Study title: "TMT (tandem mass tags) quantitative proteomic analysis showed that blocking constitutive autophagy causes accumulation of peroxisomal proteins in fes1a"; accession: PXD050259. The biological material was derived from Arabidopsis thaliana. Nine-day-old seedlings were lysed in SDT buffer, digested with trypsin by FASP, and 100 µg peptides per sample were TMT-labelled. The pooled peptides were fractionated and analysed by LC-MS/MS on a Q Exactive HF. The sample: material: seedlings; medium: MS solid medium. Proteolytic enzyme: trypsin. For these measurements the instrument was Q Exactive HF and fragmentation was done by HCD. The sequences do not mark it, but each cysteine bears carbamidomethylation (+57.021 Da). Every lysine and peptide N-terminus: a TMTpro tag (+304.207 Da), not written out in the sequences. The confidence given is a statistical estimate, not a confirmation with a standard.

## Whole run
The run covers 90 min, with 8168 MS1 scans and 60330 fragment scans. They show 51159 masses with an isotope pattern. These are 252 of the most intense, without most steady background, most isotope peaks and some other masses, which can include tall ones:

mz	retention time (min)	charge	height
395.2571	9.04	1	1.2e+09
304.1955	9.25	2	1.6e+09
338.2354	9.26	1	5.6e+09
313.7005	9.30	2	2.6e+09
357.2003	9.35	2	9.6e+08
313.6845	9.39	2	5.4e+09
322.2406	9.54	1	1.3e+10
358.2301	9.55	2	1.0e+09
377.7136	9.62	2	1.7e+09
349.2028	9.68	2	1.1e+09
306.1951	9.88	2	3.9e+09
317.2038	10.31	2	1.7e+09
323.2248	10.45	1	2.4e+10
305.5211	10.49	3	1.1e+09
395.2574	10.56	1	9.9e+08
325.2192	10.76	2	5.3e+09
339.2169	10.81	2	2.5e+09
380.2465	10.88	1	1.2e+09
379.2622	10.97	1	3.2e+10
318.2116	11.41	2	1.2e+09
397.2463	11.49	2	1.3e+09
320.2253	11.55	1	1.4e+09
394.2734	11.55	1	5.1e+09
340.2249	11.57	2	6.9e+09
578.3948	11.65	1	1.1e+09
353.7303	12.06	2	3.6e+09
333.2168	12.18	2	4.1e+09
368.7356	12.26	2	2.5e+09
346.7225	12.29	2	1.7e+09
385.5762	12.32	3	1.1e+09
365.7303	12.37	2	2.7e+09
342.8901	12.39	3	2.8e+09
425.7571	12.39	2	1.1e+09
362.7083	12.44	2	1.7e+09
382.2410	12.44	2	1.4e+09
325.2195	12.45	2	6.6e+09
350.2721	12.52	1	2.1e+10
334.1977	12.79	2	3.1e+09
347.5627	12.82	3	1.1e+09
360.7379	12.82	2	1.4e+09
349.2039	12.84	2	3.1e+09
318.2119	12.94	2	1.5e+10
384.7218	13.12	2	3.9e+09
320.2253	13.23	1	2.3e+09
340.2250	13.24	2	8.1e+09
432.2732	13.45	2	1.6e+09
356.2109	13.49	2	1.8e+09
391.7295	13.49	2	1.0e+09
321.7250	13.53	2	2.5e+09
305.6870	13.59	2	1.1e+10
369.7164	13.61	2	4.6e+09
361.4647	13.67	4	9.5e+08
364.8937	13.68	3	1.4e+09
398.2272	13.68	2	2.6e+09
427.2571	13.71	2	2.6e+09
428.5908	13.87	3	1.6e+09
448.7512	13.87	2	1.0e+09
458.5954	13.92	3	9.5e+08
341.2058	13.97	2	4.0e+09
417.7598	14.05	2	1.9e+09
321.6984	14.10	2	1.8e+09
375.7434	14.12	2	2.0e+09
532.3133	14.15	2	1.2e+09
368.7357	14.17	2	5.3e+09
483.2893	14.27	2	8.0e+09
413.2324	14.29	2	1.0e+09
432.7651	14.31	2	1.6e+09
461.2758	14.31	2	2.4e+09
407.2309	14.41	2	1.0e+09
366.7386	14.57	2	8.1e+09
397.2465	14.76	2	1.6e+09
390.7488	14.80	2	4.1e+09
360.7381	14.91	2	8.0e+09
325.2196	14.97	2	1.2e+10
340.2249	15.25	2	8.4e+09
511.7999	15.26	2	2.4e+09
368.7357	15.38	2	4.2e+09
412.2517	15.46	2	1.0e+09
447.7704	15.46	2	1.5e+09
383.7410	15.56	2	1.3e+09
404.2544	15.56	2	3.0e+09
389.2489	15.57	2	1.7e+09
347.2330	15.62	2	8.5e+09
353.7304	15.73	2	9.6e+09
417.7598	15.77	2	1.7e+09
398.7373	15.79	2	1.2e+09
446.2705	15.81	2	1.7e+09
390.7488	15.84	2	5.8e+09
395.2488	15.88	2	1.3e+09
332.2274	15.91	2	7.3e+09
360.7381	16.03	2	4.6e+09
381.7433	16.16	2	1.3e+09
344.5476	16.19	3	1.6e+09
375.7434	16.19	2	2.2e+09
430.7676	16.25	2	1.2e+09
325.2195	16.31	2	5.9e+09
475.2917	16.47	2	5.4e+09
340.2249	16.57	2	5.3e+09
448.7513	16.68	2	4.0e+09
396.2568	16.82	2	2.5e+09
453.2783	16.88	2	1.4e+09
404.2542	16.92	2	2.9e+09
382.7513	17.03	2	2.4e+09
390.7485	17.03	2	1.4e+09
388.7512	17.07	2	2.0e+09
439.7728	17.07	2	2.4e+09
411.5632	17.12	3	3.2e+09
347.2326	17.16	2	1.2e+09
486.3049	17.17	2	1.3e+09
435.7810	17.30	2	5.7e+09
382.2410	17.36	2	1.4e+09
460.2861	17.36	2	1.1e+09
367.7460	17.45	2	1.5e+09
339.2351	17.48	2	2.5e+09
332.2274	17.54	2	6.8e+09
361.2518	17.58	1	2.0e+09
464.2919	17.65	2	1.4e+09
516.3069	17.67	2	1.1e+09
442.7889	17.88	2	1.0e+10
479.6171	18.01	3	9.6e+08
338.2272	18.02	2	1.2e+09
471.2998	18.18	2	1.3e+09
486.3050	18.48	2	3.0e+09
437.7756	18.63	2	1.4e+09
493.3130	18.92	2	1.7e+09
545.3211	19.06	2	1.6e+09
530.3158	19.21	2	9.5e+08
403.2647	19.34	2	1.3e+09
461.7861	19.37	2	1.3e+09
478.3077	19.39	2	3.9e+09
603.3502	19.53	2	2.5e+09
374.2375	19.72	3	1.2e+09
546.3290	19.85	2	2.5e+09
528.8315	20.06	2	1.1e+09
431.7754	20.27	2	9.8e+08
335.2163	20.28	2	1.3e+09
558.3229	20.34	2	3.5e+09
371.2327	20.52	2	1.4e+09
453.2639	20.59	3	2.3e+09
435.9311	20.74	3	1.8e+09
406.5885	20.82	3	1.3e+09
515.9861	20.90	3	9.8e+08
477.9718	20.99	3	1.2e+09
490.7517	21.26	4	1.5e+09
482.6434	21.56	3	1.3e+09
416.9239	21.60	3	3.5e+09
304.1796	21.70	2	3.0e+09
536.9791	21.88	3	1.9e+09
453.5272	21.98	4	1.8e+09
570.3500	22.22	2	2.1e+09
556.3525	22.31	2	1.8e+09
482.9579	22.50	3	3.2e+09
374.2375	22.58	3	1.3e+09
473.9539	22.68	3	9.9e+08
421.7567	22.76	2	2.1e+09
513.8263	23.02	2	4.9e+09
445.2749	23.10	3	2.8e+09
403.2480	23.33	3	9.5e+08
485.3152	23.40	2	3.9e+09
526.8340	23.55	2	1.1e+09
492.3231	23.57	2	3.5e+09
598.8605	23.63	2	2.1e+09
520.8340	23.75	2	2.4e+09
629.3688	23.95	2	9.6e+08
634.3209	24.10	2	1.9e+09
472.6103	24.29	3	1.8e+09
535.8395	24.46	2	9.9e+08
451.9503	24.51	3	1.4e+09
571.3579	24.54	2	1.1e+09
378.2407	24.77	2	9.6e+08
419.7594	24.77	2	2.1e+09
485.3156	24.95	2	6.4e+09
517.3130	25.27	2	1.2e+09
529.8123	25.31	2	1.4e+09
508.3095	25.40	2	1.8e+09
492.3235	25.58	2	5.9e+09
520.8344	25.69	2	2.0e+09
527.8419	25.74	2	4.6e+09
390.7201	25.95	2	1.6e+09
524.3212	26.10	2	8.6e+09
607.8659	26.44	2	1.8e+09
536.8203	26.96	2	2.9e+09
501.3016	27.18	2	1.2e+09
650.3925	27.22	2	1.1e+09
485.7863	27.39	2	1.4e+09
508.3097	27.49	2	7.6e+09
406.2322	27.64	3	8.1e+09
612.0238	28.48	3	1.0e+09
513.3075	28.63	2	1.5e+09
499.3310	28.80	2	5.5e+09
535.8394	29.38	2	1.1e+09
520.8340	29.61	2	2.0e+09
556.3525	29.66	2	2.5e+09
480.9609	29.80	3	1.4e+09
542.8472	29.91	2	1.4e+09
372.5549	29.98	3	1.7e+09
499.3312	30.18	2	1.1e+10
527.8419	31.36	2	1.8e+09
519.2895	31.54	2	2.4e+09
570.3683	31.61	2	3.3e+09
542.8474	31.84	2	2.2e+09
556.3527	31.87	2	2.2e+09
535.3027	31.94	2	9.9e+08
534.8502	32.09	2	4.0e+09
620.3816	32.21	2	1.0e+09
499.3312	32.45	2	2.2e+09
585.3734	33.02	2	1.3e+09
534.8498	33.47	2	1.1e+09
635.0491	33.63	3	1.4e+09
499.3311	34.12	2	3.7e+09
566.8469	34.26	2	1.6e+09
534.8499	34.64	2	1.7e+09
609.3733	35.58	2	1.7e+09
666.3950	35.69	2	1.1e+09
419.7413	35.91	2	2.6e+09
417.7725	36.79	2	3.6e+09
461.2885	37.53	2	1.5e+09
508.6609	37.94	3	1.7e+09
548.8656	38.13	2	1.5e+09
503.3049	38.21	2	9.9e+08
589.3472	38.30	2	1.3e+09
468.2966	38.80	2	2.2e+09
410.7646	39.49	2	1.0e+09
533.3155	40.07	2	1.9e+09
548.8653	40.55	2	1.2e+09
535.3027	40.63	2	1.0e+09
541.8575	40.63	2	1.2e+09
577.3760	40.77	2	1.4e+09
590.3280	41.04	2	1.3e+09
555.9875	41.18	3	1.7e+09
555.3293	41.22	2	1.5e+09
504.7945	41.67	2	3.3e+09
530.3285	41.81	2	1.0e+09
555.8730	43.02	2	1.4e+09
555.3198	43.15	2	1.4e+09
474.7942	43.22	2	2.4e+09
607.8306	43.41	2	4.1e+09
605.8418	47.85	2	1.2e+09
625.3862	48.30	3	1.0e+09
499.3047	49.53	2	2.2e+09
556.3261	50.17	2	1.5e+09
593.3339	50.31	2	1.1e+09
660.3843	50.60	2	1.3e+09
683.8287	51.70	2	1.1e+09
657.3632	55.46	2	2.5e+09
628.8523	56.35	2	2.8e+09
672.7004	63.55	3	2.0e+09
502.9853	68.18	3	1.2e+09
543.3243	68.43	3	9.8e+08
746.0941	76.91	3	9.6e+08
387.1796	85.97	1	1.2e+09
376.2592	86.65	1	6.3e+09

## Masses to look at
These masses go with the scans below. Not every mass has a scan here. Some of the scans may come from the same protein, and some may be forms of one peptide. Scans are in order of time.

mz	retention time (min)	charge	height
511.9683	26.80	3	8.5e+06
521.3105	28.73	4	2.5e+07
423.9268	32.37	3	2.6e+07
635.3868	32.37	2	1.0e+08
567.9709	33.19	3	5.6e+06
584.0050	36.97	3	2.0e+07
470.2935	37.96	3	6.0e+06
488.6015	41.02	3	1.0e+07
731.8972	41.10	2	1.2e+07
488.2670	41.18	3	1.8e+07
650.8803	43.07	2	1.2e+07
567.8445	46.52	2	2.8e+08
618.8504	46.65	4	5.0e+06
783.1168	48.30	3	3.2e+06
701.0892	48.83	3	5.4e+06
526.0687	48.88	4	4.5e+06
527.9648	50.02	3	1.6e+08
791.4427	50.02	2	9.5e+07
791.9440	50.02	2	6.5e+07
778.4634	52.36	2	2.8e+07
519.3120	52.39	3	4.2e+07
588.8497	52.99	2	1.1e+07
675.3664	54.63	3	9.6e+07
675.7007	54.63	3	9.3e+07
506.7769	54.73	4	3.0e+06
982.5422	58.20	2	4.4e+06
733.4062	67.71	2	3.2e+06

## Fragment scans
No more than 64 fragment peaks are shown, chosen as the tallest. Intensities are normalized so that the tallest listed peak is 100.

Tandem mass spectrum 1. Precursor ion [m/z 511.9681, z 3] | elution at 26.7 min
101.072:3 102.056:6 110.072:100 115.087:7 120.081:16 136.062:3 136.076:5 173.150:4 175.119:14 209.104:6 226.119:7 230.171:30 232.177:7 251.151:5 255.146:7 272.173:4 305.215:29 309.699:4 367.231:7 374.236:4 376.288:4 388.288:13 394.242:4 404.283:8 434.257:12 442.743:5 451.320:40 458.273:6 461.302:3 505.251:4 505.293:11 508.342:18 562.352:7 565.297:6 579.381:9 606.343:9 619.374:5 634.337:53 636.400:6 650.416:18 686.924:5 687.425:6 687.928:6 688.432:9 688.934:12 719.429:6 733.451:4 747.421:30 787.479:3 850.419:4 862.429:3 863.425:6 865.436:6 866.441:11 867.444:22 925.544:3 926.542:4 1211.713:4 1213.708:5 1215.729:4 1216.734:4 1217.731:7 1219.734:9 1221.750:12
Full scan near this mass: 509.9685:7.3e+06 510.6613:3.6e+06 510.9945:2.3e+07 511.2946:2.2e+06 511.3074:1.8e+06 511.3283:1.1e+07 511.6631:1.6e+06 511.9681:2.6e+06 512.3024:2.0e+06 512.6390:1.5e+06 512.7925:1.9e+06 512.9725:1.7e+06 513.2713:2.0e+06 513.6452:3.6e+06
Putative peptide: EAELHAQK, 99%
Protein: Heat shock 70 kDa protein 10, mitochondrial (HSP70-10, Q9LDZ0)
Fragment annotation:
101.07 imm(Q)
102.06 imm(E)
110.07 imm(H)
209.10 int. HA
251.15 int. LH
305.22 tag ion
394.24 y4^2
434.26 b1
442.74 b5^2
451.32 y1
505.29 b2
562.35 y2-17
579.38 y2
606.34 a3
634.34 b3
650.42 y3
719.43 a4
747.42 b4
787.48 y4

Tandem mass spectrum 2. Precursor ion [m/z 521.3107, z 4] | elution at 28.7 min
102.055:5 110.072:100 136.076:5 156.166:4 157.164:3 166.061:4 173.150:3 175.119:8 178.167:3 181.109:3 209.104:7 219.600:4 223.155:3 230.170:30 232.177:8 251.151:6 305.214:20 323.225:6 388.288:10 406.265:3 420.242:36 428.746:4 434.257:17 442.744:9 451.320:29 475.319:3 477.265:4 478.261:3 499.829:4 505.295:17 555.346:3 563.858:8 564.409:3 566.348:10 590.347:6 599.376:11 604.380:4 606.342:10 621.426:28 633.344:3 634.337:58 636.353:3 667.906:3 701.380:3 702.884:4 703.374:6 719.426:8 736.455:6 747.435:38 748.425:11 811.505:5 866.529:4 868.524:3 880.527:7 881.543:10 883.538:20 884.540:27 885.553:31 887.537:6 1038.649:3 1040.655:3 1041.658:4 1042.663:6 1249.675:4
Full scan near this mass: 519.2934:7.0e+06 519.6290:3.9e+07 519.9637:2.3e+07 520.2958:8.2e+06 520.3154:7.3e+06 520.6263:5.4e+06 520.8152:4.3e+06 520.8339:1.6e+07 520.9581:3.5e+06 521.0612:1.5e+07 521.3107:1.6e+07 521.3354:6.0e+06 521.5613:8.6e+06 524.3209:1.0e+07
Putative peptide: EAELHAQKDK picked at isotope +1, 99%
Protein: Heat shock 70 kDa protein 10, mitochondrial (HSP70-10, Q9LDZ0)
Fragment annotation:
102.06 imm(E)
110.07 imm(H)
181.11 int. HA-28
209.10 int. HA
223.16 int. LH-28
251.15 int. LH
305.21 tag ion
406.27 a1
434.26 b1
442.74 b5^2
451.32 y1
478.26 b6^2
499.83 y3^2
505.30 b2
555.35 y4-17^2
563.86 y4^2
566.35 y2
599.38 y5^2
606.34 a3
634.34 b3
667.91 y6^2
747.44 int. AQKD

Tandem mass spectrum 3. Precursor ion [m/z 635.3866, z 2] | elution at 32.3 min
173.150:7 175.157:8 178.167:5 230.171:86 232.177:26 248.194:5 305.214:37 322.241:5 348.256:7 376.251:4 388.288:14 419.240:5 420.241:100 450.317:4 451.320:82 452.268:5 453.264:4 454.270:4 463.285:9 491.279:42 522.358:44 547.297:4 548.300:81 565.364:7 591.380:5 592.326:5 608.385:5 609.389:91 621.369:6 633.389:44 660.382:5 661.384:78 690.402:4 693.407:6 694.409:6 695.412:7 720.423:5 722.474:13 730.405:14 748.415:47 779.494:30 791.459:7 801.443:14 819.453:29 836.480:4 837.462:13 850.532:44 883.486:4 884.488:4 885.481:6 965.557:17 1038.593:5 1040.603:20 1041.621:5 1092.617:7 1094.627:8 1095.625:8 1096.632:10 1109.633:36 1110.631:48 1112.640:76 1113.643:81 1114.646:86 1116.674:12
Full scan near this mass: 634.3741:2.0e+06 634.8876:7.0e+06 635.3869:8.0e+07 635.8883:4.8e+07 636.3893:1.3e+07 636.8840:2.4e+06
Putative peptide: DAGISAK, 99%
Protein: Heat shock 70 kDa protein 10, mitochondrial (HSP70-10, Q9LDZ0)
Fragment annotation:
305.21 tag ion
420.24 b1
451.32 y1
463.29 a2
491.28 b2
522.36 y2
548.30 b3
591.38 y3-18
609.39 y3
633.39 a4
661.38 b4
720.42 a5
722.47 y4
730.41 b5-18
748.42 b5
779.49 y5
791.46 a6
801.44 b6-18
819.45 b6
850.53 y6

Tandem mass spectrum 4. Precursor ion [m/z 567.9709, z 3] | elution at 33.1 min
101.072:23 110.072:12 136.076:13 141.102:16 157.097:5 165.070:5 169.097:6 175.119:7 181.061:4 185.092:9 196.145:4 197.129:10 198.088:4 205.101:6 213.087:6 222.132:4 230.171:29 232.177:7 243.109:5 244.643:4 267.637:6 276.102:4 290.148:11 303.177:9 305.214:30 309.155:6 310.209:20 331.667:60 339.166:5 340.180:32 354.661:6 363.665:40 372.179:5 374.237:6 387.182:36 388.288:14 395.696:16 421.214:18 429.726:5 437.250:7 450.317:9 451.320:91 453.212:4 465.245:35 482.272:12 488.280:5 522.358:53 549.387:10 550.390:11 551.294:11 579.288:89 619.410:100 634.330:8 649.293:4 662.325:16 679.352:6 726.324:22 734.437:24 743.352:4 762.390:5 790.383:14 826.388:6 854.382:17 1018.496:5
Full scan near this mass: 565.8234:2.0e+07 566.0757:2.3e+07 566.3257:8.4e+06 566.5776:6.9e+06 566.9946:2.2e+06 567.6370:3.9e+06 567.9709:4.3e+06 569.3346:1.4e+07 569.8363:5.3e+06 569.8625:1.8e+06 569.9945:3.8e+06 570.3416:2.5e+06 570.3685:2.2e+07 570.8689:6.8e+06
Putative peptide: CNM[+15.9949]QIDPAK picked at isotope +1, 99%
Protein: Mitochondrial phosphate carrier protein 3, mitochondrial (MPT3, Q9FMU6)
Fragment annotation:
101.07 imm(Q)
141.10 int. PA-28
169.10 int. PA
185.09 int. DP-28
213.09 int. DP
276.10 int. M[+15.9949]Q
305.21 tag ion
310.21 y3^2
437.25 a1
451.32 y1
465.25 b1
522.36 y2
551.29 a2
579.29 b2
619.41 y3
662.33 b3-64
726.32 b3
734.44 y4
790.38 b4-64
826.39 a4
854.38 b4
1018.50 b6-64

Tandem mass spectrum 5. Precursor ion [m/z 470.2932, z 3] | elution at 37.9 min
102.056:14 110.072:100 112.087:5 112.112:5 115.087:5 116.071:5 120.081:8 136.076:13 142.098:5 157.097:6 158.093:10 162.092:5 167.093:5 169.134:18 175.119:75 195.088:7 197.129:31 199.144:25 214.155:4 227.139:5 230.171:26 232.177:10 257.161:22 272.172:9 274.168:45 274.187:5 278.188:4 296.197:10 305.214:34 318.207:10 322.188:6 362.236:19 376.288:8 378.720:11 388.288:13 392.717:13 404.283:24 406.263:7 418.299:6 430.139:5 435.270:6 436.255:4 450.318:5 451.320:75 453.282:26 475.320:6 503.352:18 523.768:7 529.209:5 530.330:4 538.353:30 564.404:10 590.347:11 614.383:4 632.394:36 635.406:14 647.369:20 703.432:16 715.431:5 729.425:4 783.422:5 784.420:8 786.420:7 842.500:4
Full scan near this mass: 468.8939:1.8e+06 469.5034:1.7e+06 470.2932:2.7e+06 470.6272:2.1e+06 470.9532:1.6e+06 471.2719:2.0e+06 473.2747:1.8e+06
Putative peptide: VVEAAPSK, 95%
Protein: Probable acyl-activating enzyme 18, peroxisomal (AAE18, Q84P17)
Fragment annotation:
102.06 imm(E)
305.21 tag ion
318.21 y3^2
376.29 a1
404.28 b1
451.32 y1
503.35 b2
538.35 y2
614.38 b3-18
632.39 b3
635.41 y3
703.43 b4

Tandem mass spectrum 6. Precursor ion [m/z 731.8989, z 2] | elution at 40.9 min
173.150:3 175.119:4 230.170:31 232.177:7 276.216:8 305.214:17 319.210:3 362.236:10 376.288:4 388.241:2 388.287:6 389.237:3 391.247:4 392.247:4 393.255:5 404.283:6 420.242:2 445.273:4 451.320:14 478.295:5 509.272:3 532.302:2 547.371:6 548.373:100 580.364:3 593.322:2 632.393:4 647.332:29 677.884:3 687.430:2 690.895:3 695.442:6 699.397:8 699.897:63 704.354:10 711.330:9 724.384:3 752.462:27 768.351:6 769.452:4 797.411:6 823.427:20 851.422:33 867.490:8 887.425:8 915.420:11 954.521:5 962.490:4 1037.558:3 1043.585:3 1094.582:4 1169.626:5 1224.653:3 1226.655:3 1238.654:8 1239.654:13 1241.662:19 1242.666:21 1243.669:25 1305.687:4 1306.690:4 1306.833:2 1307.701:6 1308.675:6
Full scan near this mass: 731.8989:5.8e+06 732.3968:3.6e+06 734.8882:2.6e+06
Putative peptide: GM[+15.9949]SDGFPK, 99%
Protein: Mitochondrial phosphate carrier protein 3, mitochondrial (MPT3, Q9FMU6)
Fragment annotation:
305.21 tag ion
362.24 b1
445.27 b2-64
451.32 y1
509.27 b2
532.30 b3-64
548.37 y2
647.33 b4-64
695.44 y3
699.90 prec-64^2
704.35 b5-64
711.33 b4
752.46 y4
768.35 b5
851.42 b6-64
867.49 y5
887.43 a6
915.42 b6
954.52 y6
1037.56 y7-64

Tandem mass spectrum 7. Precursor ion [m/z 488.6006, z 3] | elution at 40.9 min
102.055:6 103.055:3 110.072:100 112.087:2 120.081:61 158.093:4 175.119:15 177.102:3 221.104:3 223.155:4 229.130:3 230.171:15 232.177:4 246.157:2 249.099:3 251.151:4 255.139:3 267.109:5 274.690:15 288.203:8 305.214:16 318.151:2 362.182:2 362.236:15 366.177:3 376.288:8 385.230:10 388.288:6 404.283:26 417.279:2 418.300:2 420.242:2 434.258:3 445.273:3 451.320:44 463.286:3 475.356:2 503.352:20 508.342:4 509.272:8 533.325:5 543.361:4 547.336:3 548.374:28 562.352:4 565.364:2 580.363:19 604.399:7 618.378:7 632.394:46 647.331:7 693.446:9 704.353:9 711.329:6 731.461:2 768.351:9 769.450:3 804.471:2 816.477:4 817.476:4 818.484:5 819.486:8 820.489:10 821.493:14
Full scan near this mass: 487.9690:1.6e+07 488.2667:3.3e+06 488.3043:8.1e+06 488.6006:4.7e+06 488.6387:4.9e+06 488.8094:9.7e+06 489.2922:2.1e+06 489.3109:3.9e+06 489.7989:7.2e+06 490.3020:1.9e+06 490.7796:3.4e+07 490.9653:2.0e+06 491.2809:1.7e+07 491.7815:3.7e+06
Putative peptide: GM[+15.9949]SDGFPK picked at isotope +1, 99%
Protein: Mitochondrial phosphate carrier protein 3, mitochondrial (MPT3, Q9FMU6)
Fragment annotation:
120.08 imm(F)
274.69 y2^2
305.21 tag ion
362.24 b1
445.27 b2-64
451.32 y1
509.27 b2
548.37 y2
647.33 b4-64
704.35 b5-64
711.33 b4
768.35 b5

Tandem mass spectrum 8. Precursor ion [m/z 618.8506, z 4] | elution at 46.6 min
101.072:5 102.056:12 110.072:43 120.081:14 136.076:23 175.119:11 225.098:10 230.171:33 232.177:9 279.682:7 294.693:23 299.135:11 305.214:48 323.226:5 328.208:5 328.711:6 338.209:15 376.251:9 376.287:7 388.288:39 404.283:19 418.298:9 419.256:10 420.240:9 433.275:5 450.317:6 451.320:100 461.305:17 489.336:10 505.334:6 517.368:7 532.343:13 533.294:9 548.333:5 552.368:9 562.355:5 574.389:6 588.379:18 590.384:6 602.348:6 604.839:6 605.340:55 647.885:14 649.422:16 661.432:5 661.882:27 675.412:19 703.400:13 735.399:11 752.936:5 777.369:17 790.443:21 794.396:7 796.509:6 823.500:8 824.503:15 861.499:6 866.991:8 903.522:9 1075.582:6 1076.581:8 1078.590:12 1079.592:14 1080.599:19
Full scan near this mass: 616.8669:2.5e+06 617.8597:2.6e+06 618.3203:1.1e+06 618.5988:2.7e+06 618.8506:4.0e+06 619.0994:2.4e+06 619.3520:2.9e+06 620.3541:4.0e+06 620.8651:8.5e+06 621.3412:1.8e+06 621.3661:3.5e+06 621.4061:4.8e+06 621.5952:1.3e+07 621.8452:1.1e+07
Putative peptide: NNEDKIM[+15.9949]VLDSHK picked at isotope +1, 99%
Protein: Proteasome subunit beta type-2-A (PBD1, O23714)
Fragment annotation:
102.06 imm(E)
110.07 imm(H)
225.10 int. SH
294.69 y2^2
305.21 tag ion
338.21 y3^2
419.26 b1
451.32 y1
548.33 int. DK
588.38 y2
605.34 b5^2
661.88 b6^2
675.41 y3
735.40 b7^2
777.37 b4
790.44 y4
903.52 y5

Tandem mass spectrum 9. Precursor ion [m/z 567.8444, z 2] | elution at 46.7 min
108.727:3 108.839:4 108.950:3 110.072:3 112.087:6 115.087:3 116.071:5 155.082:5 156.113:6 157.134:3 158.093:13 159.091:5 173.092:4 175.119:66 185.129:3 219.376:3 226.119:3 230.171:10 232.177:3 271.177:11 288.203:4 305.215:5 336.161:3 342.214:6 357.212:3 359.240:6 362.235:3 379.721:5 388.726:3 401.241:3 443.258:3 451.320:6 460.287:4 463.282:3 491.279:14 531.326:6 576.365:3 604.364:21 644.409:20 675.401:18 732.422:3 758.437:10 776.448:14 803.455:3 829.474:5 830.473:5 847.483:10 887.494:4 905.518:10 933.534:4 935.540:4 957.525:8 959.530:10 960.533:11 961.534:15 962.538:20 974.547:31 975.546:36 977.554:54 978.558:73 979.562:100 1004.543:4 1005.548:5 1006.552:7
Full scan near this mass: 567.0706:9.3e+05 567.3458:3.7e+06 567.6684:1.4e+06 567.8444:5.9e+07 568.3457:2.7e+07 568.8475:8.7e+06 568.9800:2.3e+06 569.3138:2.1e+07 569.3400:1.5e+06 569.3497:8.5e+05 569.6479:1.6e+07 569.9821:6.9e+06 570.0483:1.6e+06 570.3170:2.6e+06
Putative peptide: GELATALR, 99%
Protein: Proteasome subunit beta type-2-A (PBD1, O23714) (or a close relative)
Fragment annotation:
112.09 imm(R-17)
158.09 y1-17
175.12 y1
271.18 y2-17
288.20 y2
305.22 tag ion
342.21 y3-17
357.21 int. LATA
359.24 y3
362.24 b1
443.26 y4-17
460.29 y4
463.28 a2
491.28 b2
531.33 y5
576.37 a3
604.36 b3
644.41 y6
675.40 b4
758.44 b5-18
776.45 b5
829.47 b6-18
830.47 b6-18 iso1
847.48 b6

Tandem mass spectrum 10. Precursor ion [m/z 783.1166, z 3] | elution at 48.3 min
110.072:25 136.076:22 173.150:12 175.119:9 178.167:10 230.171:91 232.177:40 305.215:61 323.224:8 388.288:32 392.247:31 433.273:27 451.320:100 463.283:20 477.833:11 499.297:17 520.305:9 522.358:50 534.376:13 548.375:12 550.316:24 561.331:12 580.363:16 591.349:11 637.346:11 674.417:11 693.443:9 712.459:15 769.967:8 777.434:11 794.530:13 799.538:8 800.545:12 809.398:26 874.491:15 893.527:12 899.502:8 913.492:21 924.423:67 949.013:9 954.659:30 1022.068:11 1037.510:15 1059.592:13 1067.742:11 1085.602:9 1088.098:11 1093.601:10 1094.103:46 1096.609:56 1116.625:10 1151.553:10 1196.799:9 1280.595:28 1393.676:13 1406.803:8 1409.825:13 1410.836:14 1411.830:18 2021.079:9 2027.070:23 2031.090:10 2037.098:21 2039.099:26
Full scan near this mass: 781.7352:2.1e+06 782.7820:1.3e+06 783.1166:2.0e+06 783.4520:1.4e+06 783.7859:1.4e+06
Putative peptide: SASSGDDLNEIKAK, 99%
Protein: Heat shock 70 kDa protein 10, mitochondrial (HSP70-10, Q9LDZ0)
Fragment annotation:
305.22 tag ion
392.25 b1
451.32 y1
463.28 b2
477.83 y3^2
522.36 y2
534.38 y4^2
550.32 b3
637.35 b4
712.46 y7^2
769.97 y8^2
777.43 prec-17^3
809.40 b6
913.49 b12^2
924.42 b7
949.01 b13^2
954.66 y3
1037.51 b8
1067.74 y4
1151.55 b9
1280.60 b10
1393.68 b11

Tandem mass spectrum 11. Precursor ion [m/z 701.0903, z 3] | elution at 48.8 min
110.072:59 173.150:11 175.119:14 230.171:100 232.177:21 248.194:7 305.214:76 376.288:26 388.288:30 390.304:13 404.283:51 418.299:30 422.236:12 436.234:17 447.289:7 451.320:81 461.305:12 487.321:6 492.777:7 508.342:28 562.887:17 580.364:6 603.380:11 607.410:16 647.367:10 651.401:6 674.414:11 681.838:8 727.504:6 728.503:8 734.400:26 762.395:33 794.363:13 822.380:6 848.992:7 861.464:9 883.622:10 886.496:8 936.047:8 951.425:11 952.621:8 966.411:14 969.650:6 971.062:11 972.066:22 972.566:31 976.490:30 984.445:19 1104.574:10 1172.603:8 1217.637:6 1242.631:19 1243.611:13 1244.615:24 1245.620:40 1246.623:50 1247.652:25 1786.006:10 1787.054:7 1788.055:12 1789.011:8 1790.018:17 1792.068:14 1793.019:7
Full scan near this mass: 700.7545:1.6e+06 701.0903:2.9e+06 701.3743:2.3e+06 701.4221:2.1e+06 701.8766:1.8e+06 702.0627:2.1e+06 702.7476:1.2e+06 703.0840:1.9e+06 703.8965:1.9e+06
Putative peptide: VGGEDVDQLKK picked at isotope +1, 99%
Protein: Glycine-rich RNA-binding protein RZ1B (RZ1B, O22703)
Fragment annotation:
305.21 tag ion
376.29 a1
404.28 b1
451.32 y1
461.31 b2
562.89 y4^2
647.37 b4
734.40 a5
762.40 b5
848.99 y10^2
861.46 b6
883.62 y2
976.49 b7
1217.64 b9

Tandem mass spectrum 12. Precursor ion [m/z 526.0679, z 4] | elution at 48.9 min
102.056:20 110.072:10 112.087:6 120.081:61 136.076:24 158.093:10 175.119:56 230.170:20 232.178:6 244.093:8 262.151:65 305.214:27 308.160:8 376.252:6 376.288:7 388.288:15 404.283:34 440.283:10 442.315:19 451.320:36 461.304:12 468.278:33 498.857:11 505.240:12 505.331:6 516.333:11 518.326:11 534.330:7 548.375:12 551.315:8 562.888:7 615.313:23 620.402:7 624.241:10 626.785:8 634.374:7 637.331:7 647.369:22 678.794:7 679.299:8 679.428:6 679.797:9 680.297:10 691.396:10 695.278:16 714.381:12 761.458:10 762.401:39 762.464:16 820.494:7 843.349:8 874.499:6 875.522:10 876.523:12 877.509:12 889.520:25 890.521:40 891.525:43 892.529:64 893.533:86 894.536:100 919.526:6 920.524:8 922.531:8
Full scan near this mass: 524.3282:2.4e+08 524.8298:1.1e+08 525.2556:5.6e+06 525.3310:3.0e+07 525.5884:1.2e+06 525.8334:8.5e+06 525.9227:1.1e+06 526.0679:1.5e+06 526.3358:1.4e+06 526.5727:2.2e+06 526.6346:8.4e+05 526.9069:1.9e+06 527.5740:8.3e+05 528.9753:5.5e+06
Putative peptide: VGGEDVDQLKK picked at isotope +1, 99%
Protein: Glycine-rich RNA-binding protein RZ1B (RZ1B, O22703)
Fragment annotation:
102.06 imm(E)
305.21 tag ion
376.29 a1
404.28 b1
442.32 y2^2
451.32 y1
461.30 b2
498.86 y3^2
518.33 b3
562.89 y4^2
620.40 y5^2
647.37 b4
762.40 b5

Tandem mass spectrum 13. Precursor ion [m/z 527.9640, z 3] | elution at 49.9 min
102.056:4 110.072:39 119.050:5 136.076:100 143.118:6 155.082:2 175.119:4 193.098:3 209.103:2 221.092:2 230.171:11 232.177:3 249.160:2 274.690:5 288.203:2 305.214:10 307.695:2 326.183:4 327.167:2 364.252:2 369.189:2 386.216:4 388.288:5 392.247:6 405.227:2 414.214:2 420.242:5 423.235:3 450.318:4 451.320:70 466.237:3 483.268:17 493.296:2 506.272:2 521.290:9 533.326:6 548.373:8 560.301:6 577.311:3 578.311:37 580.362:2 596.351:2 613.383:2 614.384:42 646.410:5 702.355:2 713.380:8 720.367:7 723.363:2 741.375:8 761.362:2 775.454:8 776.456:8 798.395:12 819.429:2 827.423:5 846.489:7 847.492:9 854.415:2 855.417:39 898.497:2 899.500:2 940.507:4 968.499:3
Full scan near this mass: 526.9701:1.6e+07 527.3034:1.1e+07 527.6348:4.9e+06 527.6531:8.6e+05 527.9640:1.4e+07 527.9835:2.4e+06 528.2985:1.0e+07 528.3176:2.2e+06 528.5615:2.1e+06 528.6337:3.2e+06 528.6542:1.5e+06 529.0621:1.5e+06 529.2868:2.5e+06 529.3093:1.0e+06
Putative peptide: SEGYGGLYK, 99%
Protein: Mitochondrial phosphate carrier protein 3, mitochondrial (MPT3, Q9FMU6)
Fragment annotation:
102.06 imm(E)
136.08 imm(Y)
193.10 int. GY-28
221.09 int. GY
305.21 tag ion
307.70 y2^2
364.25 a1
392.25 b1
451.32 y1
493.30 a2
521.29 b2
560.30 b3-18
578.31 b3
614.38 y2
713.38 a4
723.36 b4-18
741.38 b4
798.40 b5
827.42 a6
855.42 b6
940.51 a7
968.50 b7
Another precursor seems to contribute: DLLEAHIPPGGR (3+), giving y1 175.12, y4 386.22, y5 483.27, b2 533.33, y6 596.35, b3 646.41, b4 775.45, b5 846.49

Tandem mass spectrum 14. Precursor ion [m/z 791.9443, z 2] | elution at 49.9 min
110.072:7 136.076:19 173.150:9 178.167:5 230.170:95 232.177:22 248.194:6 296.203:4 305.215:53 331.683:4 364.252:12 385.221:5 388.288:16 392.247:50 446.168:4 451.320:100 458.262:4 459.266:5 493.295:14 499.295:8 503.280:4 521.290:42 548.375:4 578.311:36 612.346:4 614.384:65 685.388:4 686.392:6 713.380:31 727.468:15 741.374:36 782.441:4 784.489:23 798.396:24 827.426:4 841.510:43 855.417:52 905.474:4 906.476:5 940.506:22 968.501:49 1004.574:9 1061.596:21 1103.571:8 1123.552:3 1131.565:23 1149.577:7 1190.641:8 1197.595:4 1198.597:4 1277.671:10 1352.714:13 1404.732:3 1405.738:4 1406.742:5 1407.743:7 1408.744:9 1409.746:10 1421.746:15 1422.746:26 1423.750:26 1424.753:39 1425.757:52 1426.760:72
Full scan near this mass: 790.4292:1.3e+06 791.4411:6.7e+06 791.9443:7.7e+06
Putative peptide: SEGYGGLYK picked at isotope +1, 99%
Protein: Mitochondrial phosphate carrier protein 3, mitochondrial (MPT3, Q9FMU6)
Fragment annotation:
136.08 imm(Y)
305.22 tag ion
364.25 a1
392.25 b1
451.32 y1
493.30 a2
503.28 b2-18
521.29 b2
578.31 b3
614.38 y2
713.38 a4
727.47 y3
741.37 b4
782.44 prec-18^2
784.49 y4
798.40 b5
827.43 a6
841.51 y5
855.42 b6
940.51 a7
968.50 b7
1004.57 y6
1061.60 y7
1103.57 a8
1131.57 b8
1190.64 y8

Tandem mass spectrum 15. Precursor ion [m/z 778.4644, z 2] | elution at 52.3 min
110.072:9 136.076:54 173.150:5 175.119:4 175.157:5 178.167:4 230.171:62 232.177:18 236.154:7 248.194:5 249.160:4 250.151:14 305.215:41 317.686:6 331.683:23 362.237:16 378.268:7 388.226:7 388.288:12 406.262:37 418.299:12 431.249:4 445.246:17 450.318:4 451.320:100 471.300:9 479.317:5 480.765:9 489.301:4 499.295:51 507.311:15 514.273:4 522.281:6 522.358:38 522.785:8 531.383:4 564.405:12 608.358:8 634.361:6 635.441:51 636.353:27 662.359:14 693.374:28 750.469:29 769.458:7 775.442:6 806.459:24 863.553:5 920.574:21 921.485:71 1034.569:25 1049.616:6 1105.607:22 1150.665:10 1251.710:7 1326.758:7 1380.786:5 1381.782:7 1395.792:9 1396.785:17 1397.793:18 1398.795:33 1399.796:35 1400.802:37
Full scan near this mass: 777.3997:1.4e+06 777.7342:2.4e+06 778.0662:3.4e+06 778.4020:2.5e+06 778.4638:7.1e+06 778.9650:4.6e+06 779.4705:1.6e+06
Putative peptide: TTEGIDLAK, 99%
Protein: Heat shock 70 kDa protein 10, mitochondrial (HSP70-10, Q9LDZ0)
Fragment annotation:
305.22 tag ion
378.27 a1
406.26 b1
451.32 y1
479.32 a2
489.30 b2-18
507.31 b2
522.36 y2
608.36 a3
635.44 y3
636.35 b3
693.37 b4
750.47 y4
769.46 prec-18^2
806.46 b5
863.55 y5
920.57 y6
921.49 b6
1034.57 b7
1049.62 y7
1105.61 b8
1150.67 y8

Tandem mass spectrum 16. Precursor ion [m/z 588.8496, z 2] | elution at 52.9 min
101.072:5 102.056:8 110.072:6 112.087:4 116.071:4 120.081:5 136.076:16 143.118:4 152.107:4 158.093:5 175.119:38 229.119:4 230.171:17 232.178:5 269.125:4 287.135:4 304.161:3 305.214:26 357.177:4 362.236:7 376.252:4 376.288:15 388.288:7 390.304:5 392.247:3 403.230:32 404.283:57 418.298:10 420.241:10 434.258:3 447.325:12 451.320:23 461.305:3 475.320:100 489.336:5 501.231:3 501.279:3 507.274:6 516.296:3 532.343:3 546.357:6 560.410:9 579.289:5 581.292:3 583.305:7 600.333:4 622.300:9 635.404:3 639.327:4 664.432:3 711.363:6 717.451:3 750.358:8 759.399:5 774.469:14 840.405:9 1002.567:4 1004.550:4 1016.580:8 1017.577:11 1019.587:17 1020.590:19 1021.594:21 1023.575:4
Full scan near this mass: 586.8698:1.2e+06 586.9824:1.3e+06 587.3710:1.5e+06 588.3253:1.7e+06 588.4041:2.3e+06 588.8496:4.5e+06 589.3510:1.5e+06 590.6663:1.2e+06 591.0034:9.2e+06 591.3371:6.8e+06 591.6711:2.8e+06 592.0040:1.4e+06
Putative peptide: IAGLDVER, 99%
Protein: Heat shock 70 kDa protein 10, mitochondrial (HSP70-10, Q9LDZ0)
Fragment annotation:
102.06 imm(E)
112.09 imm(R-17)
158.09 y1-17
175.12 y1
287.14 y2-17
304.16 y2
305.21 tag ion
357.18 int. AGLD
390.30 a1
403.23 y3
418.30 b1
489.34 b2
501.23 y4-17
546.36 b3
759.40 y7
774.47 b5

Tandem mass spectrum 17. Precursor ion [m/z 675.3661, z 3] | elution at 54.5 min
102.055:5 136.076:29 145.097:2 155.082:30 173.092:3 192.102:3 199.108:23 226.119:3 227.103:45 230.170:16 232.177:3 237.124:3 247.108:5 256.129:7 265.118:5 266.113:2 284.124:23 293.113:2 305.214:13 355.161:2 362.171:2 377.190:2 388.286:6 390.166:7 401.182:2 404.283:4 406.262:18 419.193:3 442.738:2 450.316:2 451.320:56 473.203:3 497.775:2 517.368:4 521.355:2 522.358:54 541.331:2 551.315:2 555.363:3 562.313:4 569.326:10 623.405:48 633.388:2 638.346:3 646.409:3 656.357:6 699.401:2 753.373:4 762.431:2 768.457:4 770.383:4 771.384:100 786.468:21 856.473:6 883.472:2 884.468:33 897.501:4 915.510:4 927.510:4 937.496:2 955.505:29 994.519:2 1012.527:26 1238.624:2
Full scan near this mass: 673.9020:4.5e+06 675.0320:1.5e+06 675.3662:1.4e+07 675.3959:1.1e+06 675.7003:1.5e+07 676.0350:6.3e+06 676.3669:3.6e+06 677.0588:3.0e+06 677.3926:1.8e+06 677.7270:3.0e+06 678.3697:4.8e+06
Putative peptide: TYSDLAGPEYTAK, 99%
Protein: Mitochondrial phosphate carrier protein 3, mitochondrial (MPT3, Q9FMU6)
Fragment annotation:
102.06 imm(E)
136.08 imm(Y)
145.10 int. TA-28
155.08 int. GP
173.09 int. TA
199.11 int. PE-28
226.12 int. AGP
227.10 int. PE
237.12 int. YT-28
247.11 int. YT-18
265.12 int. YT
266.11 int. GPE-18
284.12 int. GPE
293.11 int. EY
305.21 tag ion
355.16 int. AGPE
390.17 int. PEY
406.26 b1
451.32 y1
497.78 y6-18^2
522.36 y2
541.33 a2
551.32 b2-18
569.33 b2
623.41 y3
638.35 b3-18
656.36 b3
753.37 b4-18
768.46 y4-18
771.38 b4
786.47 y4
856.47 a5
884.47 b5
897.50 y5-18
915.51 y5
927.51 a6
937.50 b6-18
955.51 b6
994.52 b7-18
1012.53 b7
1238.62 b9

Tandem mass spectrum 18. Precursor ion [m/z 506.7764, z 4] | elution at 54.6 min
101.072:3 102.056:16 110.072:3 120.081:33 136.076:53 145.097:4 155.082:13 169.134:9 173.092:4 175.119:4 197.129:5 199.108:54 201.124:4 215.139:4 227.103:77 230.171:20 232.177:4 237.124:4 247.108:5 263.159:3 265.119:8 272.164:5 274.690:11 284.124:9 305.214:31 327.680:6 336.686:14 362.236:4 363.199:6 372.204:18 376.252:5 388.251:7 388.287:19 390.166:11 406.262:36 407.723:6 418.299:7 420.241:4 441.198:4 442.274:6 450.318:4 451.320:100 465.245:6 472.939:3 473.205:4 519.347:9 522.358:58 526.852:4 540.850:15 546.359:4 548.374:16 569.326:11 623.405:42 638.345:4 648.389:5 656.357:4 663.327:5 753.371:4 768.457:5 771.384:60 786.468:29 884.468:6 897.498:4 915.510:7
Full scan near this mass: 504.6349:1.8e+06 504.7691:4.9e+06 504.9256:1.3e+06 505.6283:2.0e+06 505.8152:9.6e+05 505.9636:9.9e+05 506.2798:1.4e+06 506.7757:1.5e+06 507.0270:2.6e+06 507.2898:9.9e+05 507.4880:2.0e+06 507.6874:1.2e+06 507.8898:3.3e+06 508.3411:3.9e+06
Same neutral mass as scan 17, at another charge and at about the same time. Shared peaks include scan 17's b3, b4, b5, y1, y2, y3, y4 and y5.
Putative peptide: TYSDLAGPEYTAK, 99%
Protein: Mitochondrial phosphate carrier protein 3, mitochondrial (MPT3, Q9FMU6)
Fragment annotation:
102.06 imm(E)
136.08 imm(Y)
145.10 int. TA-28
155.08 int. GP
173.09 int. TA
199.11 int. PE-28
227.10 int. PE
237.12 int. YT-28
247.11 int. YT-18
265.12 int. YT
284.12 int. GPE
305.21 tag ion
390.17 int. PEY
406.26 b1
451.32 y1
522.36 y2
569.33 b2
623.41 y3
638.35 b3-18
656.36 b3
753.37 b4-18
768.46 y4-18
771.38 b4
786.47 y4
884.47 b5
897.50 y5-18
915.51 y5

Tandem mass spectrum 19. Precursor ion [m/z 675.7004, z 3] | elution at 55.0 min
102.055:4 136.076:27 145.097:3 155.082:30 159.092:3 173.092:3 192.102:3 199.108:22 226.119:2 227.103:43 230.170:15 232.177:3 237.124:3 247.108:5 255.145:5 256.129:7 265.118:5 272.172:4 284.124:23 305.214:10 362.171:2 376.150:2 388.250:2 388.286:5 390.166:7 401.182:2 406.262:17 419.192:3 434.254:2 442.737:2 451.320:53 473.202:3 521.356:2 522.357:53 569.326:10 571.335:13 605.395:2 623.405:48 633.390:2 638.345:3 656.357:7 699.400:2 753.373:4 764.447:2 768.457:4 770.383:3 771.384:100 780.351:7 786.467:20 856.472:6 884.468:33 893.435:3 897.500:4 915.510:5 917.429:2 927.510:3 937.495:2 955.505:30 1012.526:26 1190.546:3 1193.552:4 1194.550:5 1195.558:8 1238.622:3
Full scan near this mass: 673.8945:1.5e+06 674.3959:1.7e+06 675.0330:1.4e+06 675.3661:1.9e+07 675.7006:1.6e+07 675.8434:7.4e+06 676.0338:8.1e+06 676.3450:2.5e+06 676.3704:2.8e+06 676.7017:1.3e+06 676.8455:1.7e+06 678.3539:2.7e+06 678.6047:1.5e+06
Putative peptide: TYSDLAGPEYTAK picked at isotope +1, 99%
Protein: Mitochondrial phosphate carrier protein 3, mitochondrial (MPT3, Q9FMU6)
Fragment annotation:
102.06 imm(E)
136.08 imm(Y)
145.10 int. TA-28
155.08 int. GP
173.09 int. TA
199.11 int. PE-28
226.12 int. AGP
227.10 int. PE
237.12 int. YT-28
247.11 int. YT-18
265.12 int. YT
284.12 int. GPE
305.21 tag ion
390.17 int. PEY
406.26 b1
451.32 y1
522.36 y2
569.33 b2
605.40 y3-18
623.41 y3
638.35 b3-18
656.36 b3
753.37 b4-18
768.46 y4-18
771.38 b4
786.47 y4
856.47 a5
884.47 b5
897.50 y5-18
915.51 y5
927.51 a6
937.50 b6-18
955.51 b6
1012.53 b7
1238.62 b9

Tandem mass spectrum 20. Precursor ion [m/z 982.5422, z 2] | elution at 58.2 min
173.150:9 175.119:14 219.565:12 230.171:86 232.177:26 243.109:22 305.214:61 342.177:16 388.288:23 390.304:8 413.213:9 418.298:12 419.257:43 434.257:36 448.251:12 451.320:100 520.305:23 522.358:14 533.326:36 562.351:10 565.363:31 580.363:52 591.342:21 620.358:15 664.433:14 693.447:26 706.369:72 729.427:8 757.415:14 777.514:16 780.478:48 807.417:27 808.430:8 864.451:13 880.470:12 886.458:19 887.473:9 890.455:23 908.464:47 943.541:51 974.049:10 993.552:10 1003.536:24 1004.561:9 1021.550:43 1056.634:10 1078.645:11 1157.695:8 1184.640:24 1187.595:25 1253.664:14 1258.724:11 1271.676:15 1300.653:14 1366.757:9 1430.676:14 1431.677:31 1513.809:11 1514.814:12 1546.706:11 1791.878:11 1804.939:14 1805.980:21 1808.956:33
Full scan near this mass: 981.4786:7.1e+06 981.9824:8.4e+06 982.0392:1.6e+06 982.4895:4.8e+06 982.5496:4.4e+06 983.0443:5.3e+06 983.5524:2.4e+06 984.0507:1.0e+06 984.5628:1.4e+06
Putative peptide: NTADTTIYSIEK, 99%
Protein: Heat shock 70 kDa protein 10, mitochondrial (HSP70-10, Q9LDZ0)
Fragment annotation:
305.21 tag ion
419.26 b1
451.32 y1
520.31 b2
562.35 y2-18
580.36 y2
591.34 b3
693.45 y3
706.37 b4
780.48 y4
807.42 b5
880.47 a6
890.46 b6-18
908.46 b6
943.54 y5
993.55 a7
1003.54 b7-18
1021.55 b7
1056.63 y6
1258.72 y8

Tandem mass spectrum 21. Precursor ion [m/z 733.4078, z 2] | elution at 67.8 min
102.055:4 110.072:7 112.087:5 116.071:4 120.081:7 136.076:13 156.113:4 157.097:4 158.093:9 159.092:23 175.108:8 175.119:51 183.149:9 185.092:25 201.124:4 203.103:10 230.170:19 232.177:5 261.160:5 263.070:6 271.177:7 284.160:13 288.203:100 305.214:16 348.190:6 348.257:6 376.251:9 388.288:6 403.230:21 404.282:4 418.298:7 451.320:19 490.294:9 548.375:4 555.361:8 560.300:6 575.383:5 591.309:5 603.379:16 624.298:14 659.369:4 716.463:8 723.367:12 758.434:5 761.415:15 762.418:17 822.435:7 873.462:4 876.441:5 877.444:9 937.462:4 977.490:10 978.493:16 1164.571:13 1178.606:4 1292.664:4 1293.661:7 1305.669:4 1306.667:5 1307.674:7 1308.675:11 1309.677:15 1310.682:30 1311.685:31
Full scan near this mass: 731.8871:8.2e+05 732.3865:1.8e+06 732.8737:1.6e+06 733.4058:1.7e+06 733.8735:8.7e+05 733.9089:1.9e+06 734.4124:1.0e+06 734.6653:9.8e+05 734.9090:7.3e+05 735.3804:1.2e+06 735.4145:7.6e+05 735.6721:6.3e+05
Putative peptide: AGGIITMDDLR, 99%
Protein: Glutathione hydrolase 3 (GGT3, Q9M0G0)
Fragment annotation:
112.09 imm(R-17)
158.09 y1-17
175.12 y1
271.18 y2-17
288.20 y2
305.21 tag ion
348.26 a1
376.25 b1
403.23 y3
490.29 b3
575.38 a4
603.38 b4
716.46 b5
1178.61 b9

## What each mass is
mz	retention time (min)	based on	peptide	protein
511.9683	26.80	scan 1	EAELHAQK	HSP70-10
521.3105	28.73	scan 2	EAELHAQKDK picked at isotope +1	HSP70-10
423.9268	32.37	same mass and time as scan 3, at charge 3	DAGISAK	HSP70-10
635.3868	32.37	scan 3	DAGISAK	HSP70-10
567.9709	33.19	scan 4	CNM[+15.9949]QIDPAK picked at isotope +1	MPT3
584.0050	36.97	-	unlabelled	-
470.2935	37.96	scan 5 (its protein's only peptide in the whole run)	VVEAAPSK	AAE18 (rests on one peptide)
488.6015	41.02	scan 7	GM[+15.9949]SDGFPK picked at isotope +1	MPT3
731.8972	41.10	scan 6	GM[+15.9949]SDGFPK	MPT3
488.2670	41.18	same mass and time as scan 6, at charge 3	GM[+15.9949]SDGFPK	MPT3
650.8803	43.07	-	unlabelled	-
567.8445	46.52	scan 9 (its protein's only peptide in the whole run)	GELATALR	PBD1 (or a close relative) (rests on one peptide)
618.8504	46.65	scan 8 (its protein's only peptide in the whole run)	NNEDKIM[+15.9949]VLDSHK picked at isotope +1	PBD1 (rests on one peptide)
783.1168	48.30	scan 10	SASSGDDLNEIKAK	HSP70-10
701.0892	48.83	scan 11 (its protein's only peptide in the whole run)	VGGEDVDQLKK picked at isotope +1	RZ1B (rests on one peptide)
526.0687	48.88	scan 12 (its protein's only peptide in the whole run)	VGGEDVDQLKK picked at isotope +1	RZ1B (rests on one peptide)
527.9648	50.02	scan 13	SEGYGGLYK	MPT3
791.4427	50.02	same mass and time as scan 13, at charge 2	SEGYGGLYK	MPT3
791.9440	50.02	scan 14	SEGYGGLYK picked at isotope +1	MPT3
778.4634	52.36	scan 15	TTEGIDLAK	HSP70-10
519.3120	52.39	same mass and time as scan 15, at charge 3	TTEGIDLAK	HSP70-10
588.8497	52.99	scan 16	IAGLDVER	HSP70-10
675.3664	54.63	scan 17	TYSDLAGPEYTAK	MPT3
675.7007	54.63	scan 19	TYSDLAGPEYTAK picked at isotope +1	MPT3
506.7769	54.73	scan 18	TYSDLAGPEYTAK	MPT3
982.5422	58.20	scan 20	NTADTTIYSIEK	HSP70-10
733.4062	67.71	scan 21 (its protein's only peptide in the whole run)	AGGIITMDDLR	GGT3 (rests on one peptide)

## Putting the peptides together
- Scans 1, 2, 3, 10, 15, 16 and 20: 7 peptides of Heat shock 70 kDa protein 10, mitochondrial (HSP70-10, Q9LDZ0). These scans cover residues 215-222, 295-303, 375-381, 567-576, 586-597 and 623-636 of its 682 residues.
- Scans 4, 6, 7, 13, 14, 17, 18 and 19: 4 peptides of Mitochondrial phosphate carrier protein 3, mitochondrial (MPT3, Q9FMU6). These scans cover residues 104-112, 160-172, 212-219 and 223-231 of its 375 residues.
- Scans 8 and 9: 2 peptides of Proteasome subunit beta type-2-A (PBD1, O23714). These scans cover residues 30-42 and 86-93 of its 204 residues. 1 of the peptides could also come from a close relative.